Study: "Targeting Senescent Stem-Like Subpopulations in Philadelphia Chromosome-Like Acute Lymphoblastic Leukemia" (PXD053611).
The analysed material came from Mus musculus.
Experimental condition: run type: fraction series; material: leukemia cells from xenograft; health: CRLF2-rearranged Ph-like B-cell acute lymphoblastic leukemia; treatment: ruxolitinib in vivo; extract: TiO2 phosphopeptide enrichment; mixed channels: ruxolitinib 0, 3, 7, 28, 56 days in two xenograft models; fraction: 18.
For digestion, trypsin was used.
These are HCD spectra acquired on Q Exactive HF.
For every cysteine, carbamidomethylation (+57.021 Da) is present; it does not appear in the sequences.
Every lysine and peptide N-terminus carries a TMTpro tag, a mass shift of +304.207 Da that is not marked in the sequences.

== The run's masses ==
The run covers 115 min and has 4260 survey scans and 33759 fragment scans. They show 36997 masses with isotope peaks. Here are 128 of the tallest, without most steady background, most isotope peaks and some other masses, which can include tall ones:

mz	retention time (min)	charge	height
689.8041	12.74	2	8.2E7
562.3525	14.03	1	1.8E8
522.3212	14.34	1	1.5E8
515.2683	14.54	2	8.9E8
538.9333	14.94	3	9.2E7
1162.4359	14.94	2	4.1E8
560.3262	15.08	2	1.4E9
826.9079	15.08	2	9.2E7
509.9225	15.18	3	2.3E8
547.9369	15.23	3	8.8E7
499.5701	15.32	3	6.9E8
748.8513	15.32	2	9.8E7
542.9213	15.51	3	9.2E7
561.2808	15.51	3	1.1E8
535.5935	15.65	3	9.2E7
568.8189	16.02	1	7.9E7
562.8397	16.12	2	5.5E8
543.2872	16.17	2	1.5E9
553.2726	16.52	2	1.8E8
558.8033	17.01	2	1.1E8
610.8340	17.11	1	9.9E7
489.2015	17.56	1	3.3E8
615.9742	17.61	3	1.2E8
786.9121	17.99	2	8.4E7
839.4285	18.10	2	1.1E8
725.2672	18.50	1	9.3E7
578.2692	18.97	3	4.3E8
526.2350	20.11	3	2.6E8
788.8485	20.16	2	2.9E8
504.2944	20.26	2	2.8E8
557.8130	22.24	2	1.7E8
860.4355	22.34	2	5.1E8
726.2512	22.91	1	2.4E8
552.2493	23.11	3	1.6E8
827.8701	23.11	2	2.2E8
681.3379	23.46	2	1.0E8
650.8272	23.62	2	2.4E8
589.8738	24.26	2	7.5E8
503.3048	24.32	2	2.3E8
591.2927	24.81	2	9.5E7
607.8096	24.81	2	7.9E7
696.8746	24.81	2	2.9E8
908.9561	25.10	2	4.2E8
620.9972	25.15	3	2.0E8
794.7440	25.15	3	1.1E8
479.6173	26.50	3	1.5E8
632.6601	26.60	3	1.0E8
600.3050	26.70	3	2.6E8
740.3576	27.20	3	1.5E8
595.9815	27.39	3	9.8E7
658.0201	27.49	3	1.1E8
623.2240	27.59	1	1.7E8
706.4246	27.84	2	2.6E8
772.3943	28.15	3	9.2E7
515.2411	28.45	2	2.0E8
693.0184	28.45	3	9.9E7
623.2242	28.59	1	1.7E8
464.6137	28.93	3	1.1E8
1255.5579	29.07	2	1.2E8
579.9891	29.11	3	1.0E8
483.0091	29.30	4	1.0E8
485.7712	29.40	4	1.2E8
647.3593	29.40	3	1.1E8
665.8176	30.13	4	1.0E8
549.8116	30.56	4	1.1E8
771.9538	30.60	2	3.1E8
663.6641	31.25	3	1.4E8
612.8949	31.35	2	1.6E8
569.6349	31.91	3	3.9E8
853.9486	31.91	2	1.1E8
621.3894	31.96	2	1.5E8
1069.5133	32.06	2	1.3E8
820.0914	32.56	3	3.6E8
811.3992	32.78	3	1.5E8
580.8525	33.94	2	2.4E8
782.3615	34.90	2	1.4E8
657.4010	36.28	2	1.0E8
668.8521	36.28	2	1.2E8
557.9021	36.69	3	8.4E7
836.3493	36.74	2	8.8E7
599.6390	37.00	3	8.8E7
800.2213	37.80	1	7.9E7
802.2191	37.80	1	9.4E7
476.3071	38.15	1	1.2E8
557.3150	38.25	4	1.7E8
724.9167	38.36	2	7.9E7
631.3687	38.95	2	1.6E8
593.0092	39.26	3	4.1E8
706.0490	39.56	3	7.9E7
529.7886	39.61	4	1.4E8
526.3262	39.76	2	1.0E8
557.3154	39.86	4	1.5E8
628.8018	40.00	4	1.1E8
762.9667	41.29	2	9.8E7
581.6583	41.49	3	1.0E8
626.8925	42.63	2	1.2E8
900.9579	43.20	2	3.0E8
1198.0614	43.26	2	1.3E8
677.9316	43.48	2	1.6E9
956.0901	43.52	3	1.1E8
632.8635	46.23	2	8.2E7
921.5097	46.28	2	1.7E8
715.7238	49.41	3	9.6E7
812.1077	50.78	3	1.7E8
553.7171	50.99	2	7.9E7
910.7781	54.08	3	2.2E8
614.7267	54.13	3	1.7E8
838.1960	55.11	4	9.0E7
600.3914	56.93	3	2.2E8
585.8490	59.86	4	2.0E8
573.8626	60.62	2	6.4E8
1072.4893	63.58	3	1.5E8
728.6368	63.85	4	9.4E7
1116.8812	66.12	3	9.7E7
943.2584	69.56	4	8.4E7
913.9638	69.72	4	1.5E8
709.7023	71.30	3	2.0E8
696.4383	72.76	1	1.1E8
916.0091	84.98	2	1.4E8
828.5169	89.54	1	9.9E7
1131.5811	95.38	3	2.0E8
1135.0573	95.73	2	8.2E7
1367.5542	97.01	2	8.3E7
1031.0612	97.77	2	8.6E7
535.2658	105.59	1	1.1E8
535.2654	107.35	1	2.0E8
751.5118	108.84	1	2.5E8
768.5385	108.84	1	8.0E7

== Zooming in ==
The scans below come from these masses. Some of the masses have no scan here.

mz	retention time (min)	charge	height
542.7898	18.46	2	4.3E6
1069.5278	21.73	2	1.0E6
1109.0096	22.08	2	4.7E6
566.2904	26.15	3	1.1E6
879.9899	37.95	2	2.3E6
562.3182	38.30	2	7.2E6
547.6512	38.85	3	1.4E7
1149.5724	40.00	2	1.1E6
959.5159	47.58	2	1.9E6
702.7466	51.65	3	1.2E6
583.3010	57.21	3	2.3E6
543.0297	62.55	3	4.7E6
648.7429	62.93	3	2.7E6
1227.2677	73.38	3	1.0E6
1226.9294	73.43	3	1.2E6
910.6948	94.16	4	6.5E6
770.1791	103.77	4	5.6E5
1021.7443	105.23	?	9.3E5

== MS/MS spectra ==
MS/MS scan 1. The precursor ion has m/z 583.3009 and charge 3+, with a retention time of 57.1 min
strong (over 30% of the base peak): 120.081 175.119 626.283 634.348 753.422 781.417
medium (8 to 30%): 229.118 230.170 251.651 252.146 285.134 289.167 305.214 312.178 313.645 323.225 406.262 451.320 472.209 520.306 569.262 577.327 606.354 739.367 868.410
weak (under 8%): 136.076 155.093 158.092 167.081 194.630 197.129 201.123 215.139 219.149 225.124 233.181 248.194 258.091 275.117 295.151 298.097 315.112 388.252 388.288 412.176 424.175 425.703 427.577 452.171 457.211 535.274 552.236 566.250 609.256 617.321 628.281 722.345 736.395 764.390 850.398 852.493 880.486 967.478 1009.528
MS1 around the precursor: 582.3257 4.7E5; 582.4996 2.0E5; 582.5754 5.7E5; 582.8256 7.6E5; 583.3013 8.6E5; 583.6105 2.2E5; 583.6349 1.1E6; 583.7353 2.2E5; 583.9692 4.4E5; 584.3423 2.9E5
Sequence: TNGGFVELGPCHR, very high
Annotation:
b(4) 634.348
Imm-F 120.081
b(5) 781.417
y(5) 626.283
y(1) 175.119
a(5) 753.422
y(6) 739.367
y(4) 569.262
y(7) 868.410
whole tag 305.214
y(5)(2+) 313.645
b(1) 406.262
y(2) 312.178
y(3) 472.209
b(3) 577.327
y(4)(2+) 285.134
VE internal 229.118
b(2) 520.306
a(4) 606.354
y(2)-NH3 295.151
y(5)-NH3 609.256
VE-CO internal 201.123
b(4)-NH3 617.321
y(1)-NH3 158.092
b(7) 1009.528
b(6) 880.486
y(8) 967.478
y(4)-NH3 552.236
CH internal 298.097
b(5)-NH3 764.390
GPC internal 315.112
y(7)-H2O 850.398
y(7)-H2O(2+) 425.703
y(6)-NH3 722.345
a(6) 852.493
PC internal 258.091
GPCH internal 452.171

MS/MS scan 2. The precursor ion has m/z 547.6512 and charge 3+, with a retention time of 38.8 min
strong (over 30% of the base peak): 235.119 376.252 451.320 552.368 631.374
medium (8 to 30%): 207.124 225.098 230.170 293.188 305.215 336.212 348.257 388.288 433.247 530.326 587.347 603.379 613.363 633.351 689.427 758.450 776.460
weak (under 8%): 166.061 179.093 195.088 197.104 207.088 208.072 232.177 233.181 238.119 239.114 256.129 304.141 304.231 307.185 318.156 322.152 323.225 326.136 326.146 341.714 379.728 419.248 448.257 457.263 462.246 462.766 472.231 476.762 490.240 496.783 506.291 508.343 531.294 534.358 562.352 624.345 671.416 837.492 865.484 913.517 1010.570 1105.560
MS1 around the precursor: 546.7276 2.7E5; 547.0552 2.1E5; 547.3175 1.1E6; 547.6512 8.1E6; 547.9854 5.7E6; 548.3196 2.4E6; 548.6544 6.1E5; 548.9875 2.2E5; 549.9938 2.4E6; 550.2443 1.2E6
Sequence: APGTPHSHTK, very high
Annotation:
b(1) 376.252
y(2) 552.368
b(4) 631.374
y(1) 451.320
PH internal 235.119
b(4)-H2O 613.363
HS internal 225.098
PH-CO internal 207.124
a(1) 348.257
y(4) 776.460
b(3) 530.326
whole tag 305.215
y(3) 689.427
a(4) 603.379
y(4)-H2O 758.450
b(6)(2+) 433.247
y(9)(2+) 633.351
y(3)-H2O(2+) 336.212
y(2)-H2O 534.358
y(3)-H2O 671.416
y(4)-H2O(2+) 379.728
y(5)-H2O(2+) 448.257
b(7)(2+) 476.762
PGT-H2O internal 238.119
y(9)-H2O(2+) 624.345
HS-H2O internal 207.088
HS-CO internal 197.104
PGT internal 256.129
PGTPH internal 490.240
HT internal 239.114
y(6)-H2O(2+) 496.783
y(6) 1010.570
SHT internal 326.146
b(6) 865.484
PHS internal 322.152
a(6) 837.492
y(5) 913.517
PHS-H2O internal 304.141
y(5)(2+) 457.263

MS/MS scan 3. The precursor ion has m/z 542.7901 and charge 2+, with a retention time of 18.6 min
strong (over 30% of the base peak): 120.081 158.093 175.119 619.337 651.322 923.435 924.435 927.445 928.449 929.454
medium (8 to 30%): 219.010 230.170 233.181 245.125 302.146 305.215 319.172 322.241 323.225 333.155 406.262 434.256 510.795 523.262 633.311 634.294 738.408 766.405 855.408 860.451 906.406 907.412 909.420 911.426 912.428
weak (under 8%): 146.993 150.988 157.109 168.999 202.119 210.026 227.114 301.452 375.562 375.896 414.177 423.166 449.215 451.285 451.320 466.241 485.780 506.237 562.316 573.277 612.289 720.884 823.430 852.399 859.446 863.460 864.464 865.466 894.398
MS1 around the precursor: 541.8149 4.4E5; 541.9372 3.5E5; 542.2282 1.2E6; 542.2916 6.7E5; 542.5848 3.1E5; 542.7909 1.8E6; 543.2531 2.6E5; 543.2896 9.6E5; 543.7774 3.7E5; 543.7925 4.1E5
Sequence: EQGFGSR, very high
Annotation:
y(1) 175.119
y(6) 651.322
y(1)-NH3 158.093
b(3) 619.337
Imm-F 120.081
b(1) 434.256
y(3)-NH3 302.146
y(5) 523.262
whole tag 305.215
y(6)-NH3 634.294
a(4) 738.408
y(2)-NH3 245.125
QGF internal 333.155
y(6)-H2O 633.311
y(3) 319.172
a(1) 406.262
b(4) 766.405
b(2) 562.316
y(5)-NH3 506.237
b(5) 823.430
y(1)-H2O 157.109
y(4) 466.241
y(4)-NH3 449.215

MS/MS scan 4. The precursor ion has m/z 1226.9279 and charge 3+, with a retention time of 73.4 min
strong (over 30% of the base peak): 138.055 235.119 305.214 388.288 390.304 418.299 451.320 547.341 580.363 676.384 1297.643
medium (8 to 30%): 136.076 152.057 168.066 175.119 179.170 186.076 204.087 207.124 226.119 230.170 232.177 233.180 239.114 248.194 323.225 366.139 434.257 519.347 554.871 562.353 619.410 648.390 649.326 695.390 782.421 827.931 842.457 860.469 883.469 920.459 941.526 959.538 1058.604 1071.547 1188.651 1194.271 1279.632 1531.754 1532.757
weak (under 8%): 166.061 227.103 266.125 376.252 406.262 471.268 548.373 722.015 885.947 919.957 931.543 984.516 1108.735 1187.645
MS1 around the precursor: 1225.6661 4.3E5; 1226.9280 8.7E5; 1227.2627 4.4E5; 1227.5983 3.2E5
Sequence: IEEPSVVETTHQDS(ph)PLPHPESTTSDEK as its M+1 isotope, moderate; else IEEPSVVET(ph)THQDSPLPHPESTTSDEK as its M+1 isotope, very low; else IEEPSVVETT(ph)HQDSPLPHPESTTSDEK as its M+1 isotope, very low
Localization is not certain.
Annotation (top candidate):
y(9) 1297.643
y(1) 451.320
whole tag 305.214
b(3) 676.384
b(1) 418.299
b(2) 547.341
y(2) 580.363
a(1) 390.304
PH internal 235.119
b(6) 959.538
a(3) 648.390
b(5) 860.469
y(11) isotope 1532.757
y(3) 695.390
b(6)-H2O 941.526
y(7) 1071.547
y(2)-H2O 562.353
b(5)-H2O 842.457
b(7) 1058.604
y(4) 782.421
y(11) 1531.754
b(14)-H3PO4(2+) isotope 920.459
b(8) isotope 1188.651
y(5) 883.469
y(9)-H2O 1279.632
PH-CO internal 207.124
y(9)(2+) 649.326
TH internal 239.114
a(2) 519.347
b(12)(2+) 827.931
b(8) 1187.645
EP internal 227.103
y(6) 984.516
HQ internal 266.125
a(6) 931.543
b(14)-H3PO4(2+) 919.957

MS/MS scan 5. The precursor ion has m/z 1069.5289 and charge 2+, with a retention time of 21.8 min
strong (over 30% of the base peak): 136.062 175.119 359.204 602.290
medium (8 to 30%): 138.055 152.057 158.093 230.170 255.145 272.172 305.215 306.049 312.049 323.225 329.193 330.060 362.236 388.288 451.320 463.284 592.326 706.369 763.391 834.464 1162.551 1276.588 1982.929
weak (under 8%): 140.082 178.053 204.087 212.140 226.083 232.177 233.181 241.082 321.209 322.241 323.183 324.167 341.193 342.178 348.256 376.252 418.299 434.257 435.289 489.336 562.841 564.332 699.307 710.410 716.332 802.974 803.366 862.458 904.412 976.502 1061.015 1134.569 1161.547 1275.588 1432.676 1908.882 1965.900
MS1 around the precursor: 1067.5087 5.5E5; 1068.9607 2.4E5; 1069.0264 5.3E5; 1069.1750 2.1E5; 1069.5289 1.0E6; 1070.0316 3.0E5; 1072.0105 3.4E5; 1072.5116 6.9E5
Sequence: GTENGVNGTVTSNGADSPR as its M+1 isotope, very high
Annotation:
y(3) 359.204
y(1) 175.119
y(6) 602.290
whole tag 305.215
y(2)-NH3 255.145
b(5) 763.391
y(2) 272.172
b(4) 706.369
b(3) 592.326
b(1) 362.236
y(1)-NH3 158.093
y(13) isotope 1276.588
y(12) isotope 1162.551
b(2) 463.284
a(6) 834.464
b(9) 1134.569
y(7)-NH3 699.307
b(7) 976.502
a(3) 564.332
b(6) 862.458
y(3)-NH3 342.178
y(3)-H2O 341.193
y(13) 1275.588
a(2) 435.289
y(12) 1161.547
y(9) 904.412
y(8) 803.366
y(7) 716.332

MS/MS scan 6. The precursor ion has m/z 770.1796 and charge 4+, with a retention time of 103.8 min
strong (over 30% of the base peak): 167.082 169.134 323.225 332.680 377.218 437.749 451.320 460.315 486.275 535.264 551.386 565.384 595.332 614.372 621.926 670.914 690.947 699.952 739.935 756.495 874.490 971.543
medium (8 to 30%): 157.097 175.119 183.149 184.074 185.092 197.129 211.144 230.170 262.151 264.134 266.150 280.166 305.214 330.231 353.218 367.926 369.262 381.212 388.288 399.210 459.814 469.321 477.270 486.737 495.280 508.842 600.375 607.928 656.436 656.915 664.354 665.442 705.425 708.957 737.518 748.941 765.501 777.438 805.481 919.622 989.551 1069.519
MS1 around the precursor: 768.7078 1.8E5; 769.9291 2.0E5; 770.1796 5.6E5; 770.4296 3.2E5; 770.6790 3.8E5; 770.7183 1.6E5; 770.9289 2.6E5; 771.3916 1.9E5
Sequence: KLS(ph)PLISSLPSPVPPLS(ph)PVHSR as its M+1 isotope, very high
Annotation:
b(3)-H3PO4(2+) 460.315
y(9)(2+) 535.264
y(9)-H3PO4(2+) 486.275
y(9)-H3PO4 971.543
b(5)-H3PO4(2+) 565.384
y(5) 595.332
b(5)(2+) 614.372
b(6)-H3PO4(2+) 621.926
PV-CO internal 169.134
b(6)(2+) 670.914
y(8)-H3PO4 874.490
y(6)-H3PO4(2+) 332.680
PS-H2O internal 167.082
y(8)-H3PO4(2+) 437.749
b(8)-H3PO4(2+) 708.957
b(3)-H3PO4 919.622
y(3) 399.210
b(4)-H3PO4(2+) 508.842
y(7)-H3PO4 777.438
b(9)-H2O(2+) 805.481
b(9)-H3PO4(2+) 765.501
PS internal 185.092
y(6)-H3PO4 664.354
b(7)-H2O(2+) 705.425
y(1) 175.119
b(1)(2+) 369.262
whole tag 305.214
PL-CO internal 183.149
y(9) 1069.519
PS-CO internal 157.097
b(8)-H2O(2+) 748.941
PV internal 197.129
y(8)(2+) 486.737
b(7)-H3PO4(2+) 665.442
b(1) 737.518
PL internal 211.144
PSPV internal 381.212
y(2) 262.151

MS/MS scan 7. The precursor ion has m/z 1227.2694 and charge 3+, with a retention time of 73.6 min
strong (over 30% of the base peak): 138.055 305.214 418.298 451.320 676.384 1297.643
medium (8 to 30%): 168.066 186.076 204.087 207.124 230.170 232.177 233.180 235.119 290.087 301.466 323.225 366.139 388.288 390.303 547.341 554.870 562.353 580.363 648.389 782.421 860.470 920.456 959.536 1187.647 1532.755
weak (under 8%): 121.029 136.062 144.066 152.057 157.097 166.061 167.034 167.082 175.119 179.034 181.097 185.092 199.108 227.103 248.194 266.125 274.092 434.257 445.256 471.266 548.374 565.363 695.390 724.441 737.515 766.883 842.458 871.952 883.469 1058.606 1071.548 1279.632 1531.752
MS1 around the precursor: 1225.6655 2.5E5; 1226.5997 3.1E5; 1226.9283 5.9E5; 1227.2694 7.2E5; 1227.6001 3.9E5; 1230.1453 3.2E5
Sequence: IEEPSVVETTHQDS(ph)PLPHPESTTSDEK as its M+2 isotope, low; else IEEPSVVET(ph)THQDSPLPHPESTTSDEK as its M+2 isotope, very low; else IEEPSVVETT(ph)HQDSPLPHPESTTSDEK as its M+2 isotope, very low
Localization is not certain.
Annotation (top candidate):
b(3) 676.384
whole tag 305.214
y(1) 451.320
b(1) 418.298
y(9) 1297.643
b(2) 547.341
y(2) 580.363
a(1) 390.303
y(4) 782.421
b(5) 860.470
b(8) 1187.647
b(6) 959.536
a(3) 648.389
y(2)-H2O 562.353
y(11) isotope 1532.755
y(7) 1071.548
y(11) 1531.752
b(5)-H2O 842.458
y(9)-H2O 1279.632
PLPH internal 445.256
y(3) 695.390
y(5) 883.469
b(7) 1058.606

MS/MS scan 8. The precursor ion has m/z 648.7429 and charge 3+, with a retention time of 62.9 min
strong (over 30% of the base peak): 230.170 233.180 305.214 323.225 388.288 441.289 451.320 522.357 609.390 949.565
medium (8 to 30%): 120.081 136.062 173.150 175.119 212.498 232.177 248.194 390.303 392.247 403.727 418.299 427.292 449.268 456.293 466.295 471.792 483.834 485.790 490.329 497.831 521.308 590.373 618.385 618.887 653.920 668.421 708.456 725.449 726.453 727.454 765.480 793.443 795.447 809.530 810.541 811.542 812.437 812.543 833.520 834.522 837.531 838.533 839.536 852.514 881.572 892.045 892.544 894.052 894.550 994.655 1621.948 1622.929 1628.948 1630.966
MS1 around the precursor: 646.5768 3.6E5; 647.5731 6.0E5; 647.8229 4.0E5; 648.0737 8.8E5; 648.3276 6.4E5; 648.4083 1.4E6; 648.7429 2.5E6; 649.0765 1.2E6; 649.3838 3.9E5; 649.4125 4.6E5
Sequence: SGKLPSGVSAK as its M+1 isotope, very high
Annotation:
y(1) 451.320
y(7) 949.565
y(3) 609.390
whole tag 305.214
b(3)(2+) 441.289
y(2) 522.357
b(1) 392.247
b(4)(2+) 497.831
y(5) 765.480
b(3) 881.572
y(6) 852.514
b(7)(2+) isotope 618.887
b(4) 994.655
y(4) 708.456
b(2) 449.268
b(7)(2+) 618.385

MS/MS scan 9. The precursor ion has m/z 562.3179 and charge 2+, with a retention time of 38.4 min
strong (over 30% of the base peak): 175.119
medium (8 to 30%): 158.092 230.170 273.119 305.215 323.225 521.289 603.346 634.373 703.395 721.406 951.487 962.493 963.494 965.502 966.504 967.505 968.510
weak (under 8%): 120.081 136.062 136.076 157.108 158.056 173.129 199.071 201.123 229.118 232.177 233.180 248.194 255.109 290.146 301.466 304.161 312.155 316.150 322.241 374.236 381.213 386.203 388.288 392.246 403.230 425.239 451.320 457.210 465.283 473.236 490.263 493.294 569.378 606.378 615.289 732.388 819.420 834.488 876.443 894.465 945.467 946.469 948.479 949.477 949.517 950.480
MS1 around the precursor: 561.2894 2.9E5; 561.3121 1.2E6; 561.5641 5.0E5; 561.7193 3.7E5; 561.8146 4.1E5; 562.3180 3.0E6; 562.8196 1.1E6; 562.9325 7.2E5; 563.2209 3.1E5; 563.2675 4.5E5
Sequence: SELSLDR, very high
Annotation:
y(1) 175.119
y(5) 603.346
b(2) 521.289
y(1)-NH3 158.092
b(4) 721.406
b(3) 634.373
y(2)-NH3 273.119
whole tag 305.215
b(4)-H2O 703.395
b(1) 392.246
y(1)-H2O 157.108
y(4) 490.263
y(2) 290.146
LS internal 201.123
LS-CO internal 173.129
b(6) 949.517
a(2) 493.294
y(4)-NH3 473.236
y(3) 403.230
SLD internal 316.150
y(3)-NH3 386.203
LD internal 229.118
y(6) 732.388
b(5) 834.488
a(3) 606.378

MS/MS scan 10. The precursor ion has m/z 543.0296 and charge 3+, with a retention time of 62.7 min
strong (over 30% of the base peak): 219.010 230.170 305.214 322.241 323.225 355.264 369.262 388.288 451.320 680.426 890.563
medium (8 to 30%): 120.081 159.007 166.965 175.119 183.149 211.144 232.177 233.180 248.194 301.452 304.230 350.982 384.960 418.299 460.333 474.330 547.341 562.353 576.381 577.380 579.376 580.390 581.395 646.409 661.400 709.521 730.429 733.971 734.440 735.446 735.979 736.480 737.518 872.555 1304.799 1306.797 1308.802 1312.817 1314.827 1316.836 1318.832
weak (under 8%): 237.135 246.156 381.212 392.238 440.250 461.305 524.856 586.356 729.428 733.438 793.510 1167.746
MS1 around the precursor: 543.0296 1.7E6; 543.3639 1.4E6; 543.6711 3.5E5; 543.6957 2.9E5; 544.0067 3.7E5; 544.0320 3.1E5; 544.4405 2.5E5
Sequence: KPLSAAK, high
Annotation:
y(6) 890.563
whole tag 305.214
y(1) 451.320
y(4) 680.426
b(1)(2+) 369.262
b(1) 737.518
y(6)-H2O 872.555
a(1) 709.521
b(3)(2+) 474.330
PLSAA internal 440.250
y(5) 793.510

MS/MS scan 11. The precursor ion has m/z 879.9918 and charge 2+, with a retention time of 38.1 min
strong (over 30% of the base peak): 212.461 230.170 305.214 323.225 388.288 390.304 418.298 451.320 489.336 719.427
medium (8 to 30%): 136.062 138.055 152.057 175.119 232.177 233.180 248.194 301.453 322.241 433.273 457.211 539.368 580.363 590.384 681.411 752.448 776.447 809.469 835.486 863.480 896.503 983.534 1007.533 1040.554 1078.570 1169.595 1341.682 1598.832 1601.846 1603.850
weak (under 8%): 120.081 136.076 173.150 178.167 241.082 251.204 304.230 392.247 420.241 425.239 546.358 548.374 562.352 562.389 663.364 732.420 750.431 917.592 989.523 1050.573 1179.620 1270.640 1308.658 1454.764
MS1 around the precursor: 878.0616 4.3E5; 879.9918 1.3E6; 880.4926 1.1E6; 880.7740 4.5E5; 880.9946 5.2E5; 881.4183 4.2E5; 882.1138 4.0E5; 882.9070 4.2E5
Sequence: LATEGSSGATEK, very high
Annotation:
whole tag 305.214
b(1) 418.298
y(1) 451.320
b(2) 489.336
a(1) 390.304
b(4) 719.427
y(3) 681.411
b(3) 590.384
y(8) 1040.554
y(2) 580.363
y(6) 896.503
b(5) 776.447
b(9) 1078.570
y(5) 809.469
b(6) 863.480
y(4) 752.448
y(11) 1341.682
b(8) 1007.533
y(9) 1169.595
a(6) 835.486
y(7) 983.534
y(2)-H2O 562.352
a(3) 562.389
y(10) 1270.640
b(10) 1179.620
a(9) 1050.573
b(11) 1308.658
b(8)-H2O 989.523

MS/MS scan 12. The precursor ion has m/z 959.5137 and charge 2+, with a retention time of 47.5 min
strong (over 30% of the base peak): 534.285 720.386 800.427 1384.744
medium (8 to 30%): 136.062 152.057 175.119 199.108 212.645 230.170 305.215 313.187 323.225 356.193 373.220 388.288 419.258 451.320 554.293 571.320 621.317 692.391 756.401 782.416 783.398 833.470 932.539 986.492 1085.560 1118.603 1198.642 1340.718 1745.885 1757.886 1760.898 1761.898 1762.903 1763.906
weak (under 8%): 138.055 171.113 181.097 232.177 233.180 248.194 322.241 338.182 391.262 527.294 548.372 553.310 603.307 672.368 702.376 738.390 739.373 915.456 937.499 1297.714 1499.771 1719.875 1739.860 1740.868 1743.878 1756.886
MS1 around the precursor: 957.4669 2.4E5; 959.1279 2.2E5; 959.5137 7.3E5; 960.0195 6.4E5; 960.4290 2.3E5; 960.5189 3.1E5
Sequence: NDSVIVADQTPTPTR, very high
Annotation:
y(7) 800.427
b(2) 534.285
y(13) 1384.744
b(4) 720.386
y(3)-NH3 356.193
b(3) 621.317
b(5) 833.470
y(5) 571.320
whole tag 305.215
y(7)-NH3 783.398
a(4) 692.391
y(7)-H2O 782.416
b(1) 419.258
y(10) 1085.560
y(1) 175.119
y(11) 1198.642
b(6) 932.539
y(3) 373.220
y(5)-NH3 554.293
y(9) 986.492
b(8) 1118.603
TP internal 199.108
y(8) 915.456
TP-H2O internal 181.097
b(4)-H2O 702.376
y(12) 1297.714
VA internal 171.113
b(3)-H2O 603.307
y(6) 672.368
y(14) 1499.771
a(1) 391.262
y(5)-H2O 553.310

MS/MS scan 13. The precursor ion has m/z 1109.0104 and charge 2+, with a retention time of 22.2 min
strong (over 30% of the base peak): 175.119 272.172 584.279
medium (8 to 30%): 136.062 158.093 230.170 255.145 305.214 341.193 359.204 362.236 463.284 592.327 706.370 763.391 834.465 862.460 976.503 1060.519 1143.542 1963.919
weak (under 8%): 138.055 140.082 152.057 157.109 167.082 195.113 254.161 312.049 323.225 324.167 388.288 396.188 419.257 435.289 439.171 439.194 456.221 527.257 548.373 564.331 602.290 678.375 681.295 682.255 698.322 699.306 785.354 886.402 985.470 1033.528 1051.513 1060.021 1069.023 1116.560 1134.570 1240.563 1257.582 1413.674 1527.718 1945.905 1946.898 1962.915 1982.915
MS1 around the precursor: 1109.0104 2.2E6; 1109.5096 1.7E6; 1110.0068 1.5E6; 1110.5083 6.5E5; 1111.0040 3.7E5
Sequence: GTENGVNGTVTSNGADS(ph)PR, very high
Annotation:
y(2) 272.172
y(1) 175.119
y(6)-H3PO4 584.279
y(3)-H3PO4 341.193
b(5) 763.391
b(4) 706.370
b(1) 362.236
b(3) 592.327
b(6) 862.460
a(6) 834.465
b(7) 976.503
b(2) 463.284
precursor-H3PO4(2+) isotope 1060.519
y(2)-NH3 255.145
whole tag 305.214
y(12)-H3PO4 1143.542
y(1)-NH3 158.093
y(4)-H3PO4 456.221
y(13)-H3PO4 1257.582
y(9)-H3PO4 886.402
precursor-H3PO4(2+) 1060.021
y(8)-H3PO4 785.354
a(3) 564.331
b(9) 1134.570
a(2) 435.289
y(2)-H2O 254.161
y(7)-H3PO4 698.322
y(15)-H3PO4 1413.674
b(8) 1033.528
y(3) 439.171
y(16)-H3PO4 1527.718
y(5)-H3PO4 527.257
y(1)-H2O 157.109
y(10)-H3PO4 985.470
b(9)-H2O 1116.560
a(4) 678.375
y(6) 682.255

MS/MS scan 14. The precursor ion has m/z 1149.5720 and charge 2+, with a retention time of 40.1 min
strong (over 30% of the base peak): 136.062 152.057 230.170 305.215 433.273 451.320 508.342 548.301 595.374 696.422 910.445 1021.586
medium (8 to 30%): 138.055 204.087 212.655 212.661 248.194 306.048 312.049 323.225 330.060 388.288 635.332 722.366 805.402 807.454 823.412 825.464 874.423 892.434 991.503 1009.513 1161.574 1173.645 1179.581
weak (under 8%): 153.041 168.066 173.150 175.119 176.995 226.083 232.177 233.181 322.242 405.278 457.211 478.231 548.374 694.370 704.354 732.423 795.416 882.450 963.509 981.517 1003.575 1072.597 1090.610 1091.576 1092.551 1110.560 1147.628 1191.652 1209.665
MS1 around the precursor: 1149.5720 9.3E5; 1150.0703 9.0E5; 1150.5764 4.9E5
Sequence: QDSSTSVTS(ph)PVETSGK, very high
Annotation:
b(2) 548.301
b(1) 433.273
y(4) 696.422
y(7) 1021.586
y(2) 508.342
y(1) 451.320
whole tag 305.215
y(3) 595.374
b(6) 910.445
b(7)-H2O 991.503
b(6)-H2O 892.434
y(5) 825.464
b(7) 1009.513
b(3) 635.332
b(4) 722.366
b(5) 823.412
b(5)-H2O 805.402
b(9)-H3PO4 1179.581
y(5)-H2O 807.454
y(8)-H3PO4 1090.610
a(1) 405.278
a(7) 981.517
b(4)-H2O 704.354
a(4) 694.370
y(7)-H2O 1003.575
b(8) 1110.560
y(9)-H3PO4 1191.652
b(8)-H2O 1092.551
a(6) 882.450
a(5) 795.416

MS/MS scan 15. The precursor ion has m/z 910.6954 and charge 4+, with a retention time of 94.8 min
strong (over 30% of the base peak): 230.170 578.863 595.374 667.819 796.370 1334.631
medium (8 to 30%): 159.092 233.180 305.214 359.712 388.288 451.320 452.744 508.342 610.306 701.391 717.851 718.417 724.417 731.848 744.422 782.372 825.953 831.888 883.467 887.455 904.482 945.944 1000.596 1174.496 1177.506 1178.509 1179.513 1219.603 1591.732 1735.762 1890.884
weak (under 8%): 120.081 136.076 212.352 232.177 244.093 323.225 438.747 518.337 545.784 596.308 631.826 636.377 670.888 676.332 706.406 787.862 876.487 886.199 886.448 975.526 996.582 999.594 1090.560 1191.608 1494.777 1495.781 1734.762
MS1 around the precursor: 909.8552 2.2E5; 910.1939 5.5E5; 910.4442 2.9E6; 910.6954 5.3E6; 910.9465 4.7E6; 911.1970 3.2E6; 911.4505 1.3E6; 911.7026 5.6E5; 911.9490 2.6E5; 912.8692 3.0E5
Sequence: unassigned

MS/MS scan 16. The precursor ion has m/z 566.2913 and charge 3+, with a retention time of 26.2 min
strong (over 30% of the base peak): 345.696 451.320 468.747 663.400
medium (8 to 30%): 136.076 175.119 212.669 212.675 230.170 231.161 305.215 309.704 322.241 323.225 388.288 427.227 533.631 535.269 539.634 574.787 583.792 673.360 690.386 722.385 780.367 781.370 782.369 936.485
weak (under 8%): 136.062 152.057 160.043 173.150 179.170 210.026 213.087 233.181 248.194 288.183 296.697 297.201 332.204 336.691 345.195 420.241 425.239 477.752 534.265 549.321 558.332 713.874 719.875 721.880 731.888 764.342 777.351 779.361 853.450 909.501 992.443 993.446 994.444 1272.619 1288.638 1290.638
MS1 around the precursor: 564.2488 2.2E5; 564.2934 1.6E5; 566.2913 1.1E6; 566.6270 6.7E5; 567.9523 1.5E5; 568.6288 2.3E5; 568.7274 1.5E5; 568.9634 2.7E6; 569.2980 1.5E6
Sequence: RNDYT(ph)PDK, very high
Annotation:
b(3)(2+) 345.696
b(5)-H3PO4(2+) 468.747
y(1) 451.320
y(3) 663.400
whole tag 305.215
b(3) 690.386
b(3)-NH3 673.360
Imm-Y 136.076
b(4)(2+) 427.227
precursor-H3PO4(3+) 533.631
b(1)(2+) 231.161
b(5)-H3PO4 936.485
b(7)-H3PO4(2+) 574.787
y(5)-H3PO4 909.501
b(3)-H2O(2+) 336.691
y(2)-NH3 549.321
y(3)(2+) 332.204
b(2)-NH3 558.332
PD internal 213.087
b(4) 853.450
b(2)(2+) 288.183

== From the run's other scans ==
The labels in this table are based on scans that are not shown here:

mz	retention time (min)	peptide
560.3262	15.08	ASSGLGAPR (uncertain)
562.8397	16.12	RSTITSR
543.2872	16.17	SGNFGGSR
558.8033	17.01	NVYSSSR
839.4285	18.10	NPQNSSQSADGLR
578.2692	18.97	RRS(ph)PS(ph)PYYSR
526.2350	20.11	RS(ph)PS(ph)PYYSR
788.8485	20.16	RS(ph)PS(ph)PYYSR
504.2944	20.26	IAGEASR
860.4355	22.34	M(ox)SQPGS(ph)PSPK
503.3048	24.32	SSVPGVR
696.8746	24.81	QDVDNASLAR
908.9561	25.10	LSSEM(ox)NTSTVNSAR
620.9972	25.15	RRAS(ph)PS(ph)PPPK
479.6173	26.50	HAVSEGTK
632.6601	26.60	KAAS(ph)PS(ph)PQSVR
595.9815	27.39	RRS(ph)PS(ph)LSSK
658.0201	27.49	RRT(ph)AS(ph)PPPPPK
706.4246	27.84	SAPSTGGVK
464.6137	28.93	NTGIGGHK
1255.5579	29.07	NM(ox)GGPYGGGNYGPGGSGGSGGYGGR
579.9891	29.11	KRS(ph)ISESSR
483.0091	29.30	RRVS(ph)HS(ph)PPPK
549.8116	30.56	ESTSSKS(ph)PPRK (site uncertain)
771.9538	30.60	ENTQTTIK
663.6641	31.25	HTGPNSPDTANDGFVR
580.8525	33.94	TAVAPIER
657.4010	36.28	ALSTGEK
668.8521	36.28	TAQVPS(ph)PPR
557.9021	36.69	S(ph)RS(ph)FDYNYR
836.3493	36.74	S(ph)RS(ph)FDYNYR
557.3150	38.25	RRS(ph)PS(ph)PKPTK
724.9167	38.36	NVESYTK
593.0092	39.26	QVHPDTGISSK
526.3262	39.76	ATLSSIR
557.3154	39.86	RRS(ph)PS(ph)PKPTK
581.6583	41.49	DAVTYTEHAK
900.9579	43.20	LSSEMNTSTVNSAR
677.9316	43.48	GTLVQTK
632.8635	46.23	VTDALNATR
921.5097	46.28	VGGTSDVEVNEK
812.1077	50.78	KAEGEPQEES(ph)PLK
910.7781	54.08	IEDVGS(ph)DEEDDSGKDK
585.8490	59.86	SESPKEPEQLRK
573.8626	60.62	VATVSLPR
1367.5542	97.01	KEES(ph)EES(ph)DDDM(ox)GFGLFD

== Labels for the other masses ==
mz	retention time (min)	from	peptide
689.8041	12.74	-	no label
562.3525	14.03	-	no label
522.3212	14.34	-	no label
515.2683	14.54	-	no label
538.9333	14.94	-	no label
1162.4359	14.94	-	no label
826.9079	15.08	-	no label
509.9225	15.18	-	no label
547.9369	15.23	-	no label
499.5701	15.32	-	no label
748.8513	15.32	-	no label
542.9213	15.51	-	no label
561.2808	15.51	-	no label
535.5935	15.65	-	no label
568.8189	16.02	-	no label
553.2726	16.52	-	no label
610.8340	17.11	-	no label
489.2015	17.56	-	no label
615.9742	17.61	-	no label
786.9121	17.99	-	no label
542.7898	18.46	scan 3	EQGFGSR
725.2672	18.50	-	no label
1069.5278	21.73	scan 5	GTENGVNGTVTSNGADSPR as its M+1 isotope
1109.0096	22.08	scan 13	GTENGVNGTVTSNGADS(ph)PR
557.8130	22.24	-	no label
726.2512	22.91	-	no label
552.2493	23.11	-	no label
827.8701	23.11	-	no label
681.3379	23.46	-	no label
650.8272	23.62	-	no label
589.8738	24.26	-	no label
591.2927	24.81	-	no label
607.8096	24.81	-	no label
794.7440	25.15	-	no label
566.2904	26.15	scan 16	RNDYT(ph)PDK
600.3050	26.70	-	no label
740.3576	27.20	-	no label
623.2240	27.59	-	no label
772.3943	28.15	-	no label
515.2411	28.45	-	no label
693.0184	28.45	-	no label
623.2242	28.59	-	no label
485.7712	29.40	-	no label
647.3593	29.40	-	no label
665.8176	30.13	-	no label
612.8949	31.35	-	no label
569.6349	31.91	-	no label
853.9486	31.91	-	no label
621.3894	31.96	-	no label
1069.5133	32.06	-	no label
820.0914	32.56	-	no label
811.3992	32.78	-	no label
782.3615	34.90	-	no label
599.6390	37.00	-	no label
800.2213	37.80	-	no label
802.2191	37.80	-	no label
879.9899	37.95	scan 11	LATEGSSGATEK
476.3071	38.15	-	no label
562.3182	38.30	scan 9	SELSLDR
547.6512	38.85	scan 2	APGTPHSHTK
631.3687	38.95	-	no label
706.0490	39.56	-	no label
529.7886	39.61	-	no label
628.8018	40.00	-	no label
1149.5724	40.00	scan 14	QDSSTSVTS(ph)PVETSGK
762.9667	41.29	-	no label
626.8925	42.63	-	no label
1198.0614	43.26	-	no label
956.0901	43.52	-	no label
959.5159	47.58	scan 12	NDSVIVADQTPTPTR
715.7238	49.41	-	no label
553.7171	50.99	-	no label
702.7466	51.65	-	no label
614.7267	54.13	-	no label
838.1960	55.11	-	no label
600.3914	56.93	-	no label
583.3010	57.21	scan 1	TNGGFVELGPCHR
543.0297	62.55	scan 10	KPLSAAK
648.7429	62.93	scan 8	SGKLPSGVSAK as its M+1 isotope
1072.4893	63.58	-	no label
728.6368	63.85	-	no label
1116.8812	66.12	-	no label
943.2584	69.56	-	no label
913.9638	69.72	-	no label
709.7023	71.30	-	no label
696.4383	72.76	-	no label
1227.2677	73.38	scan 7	IEEPSVVETTHQDS(ph)PLPHPESTTSDEK as its M+2 isotope (site uncertain)
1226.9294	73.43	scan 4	IEEPSVVETTHQDS(ph)PLPHPESTTSDEK as its M+1 isotope (site uncertain)
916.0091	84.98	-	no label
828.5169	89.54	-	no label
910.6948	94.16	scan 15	no label
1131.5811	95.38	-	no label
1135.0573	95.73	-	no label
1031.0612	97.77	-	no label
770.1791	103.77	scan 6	KLS(ph)PLISSLPSPVPPLS(ph)PVHSR as its M+1 isotope
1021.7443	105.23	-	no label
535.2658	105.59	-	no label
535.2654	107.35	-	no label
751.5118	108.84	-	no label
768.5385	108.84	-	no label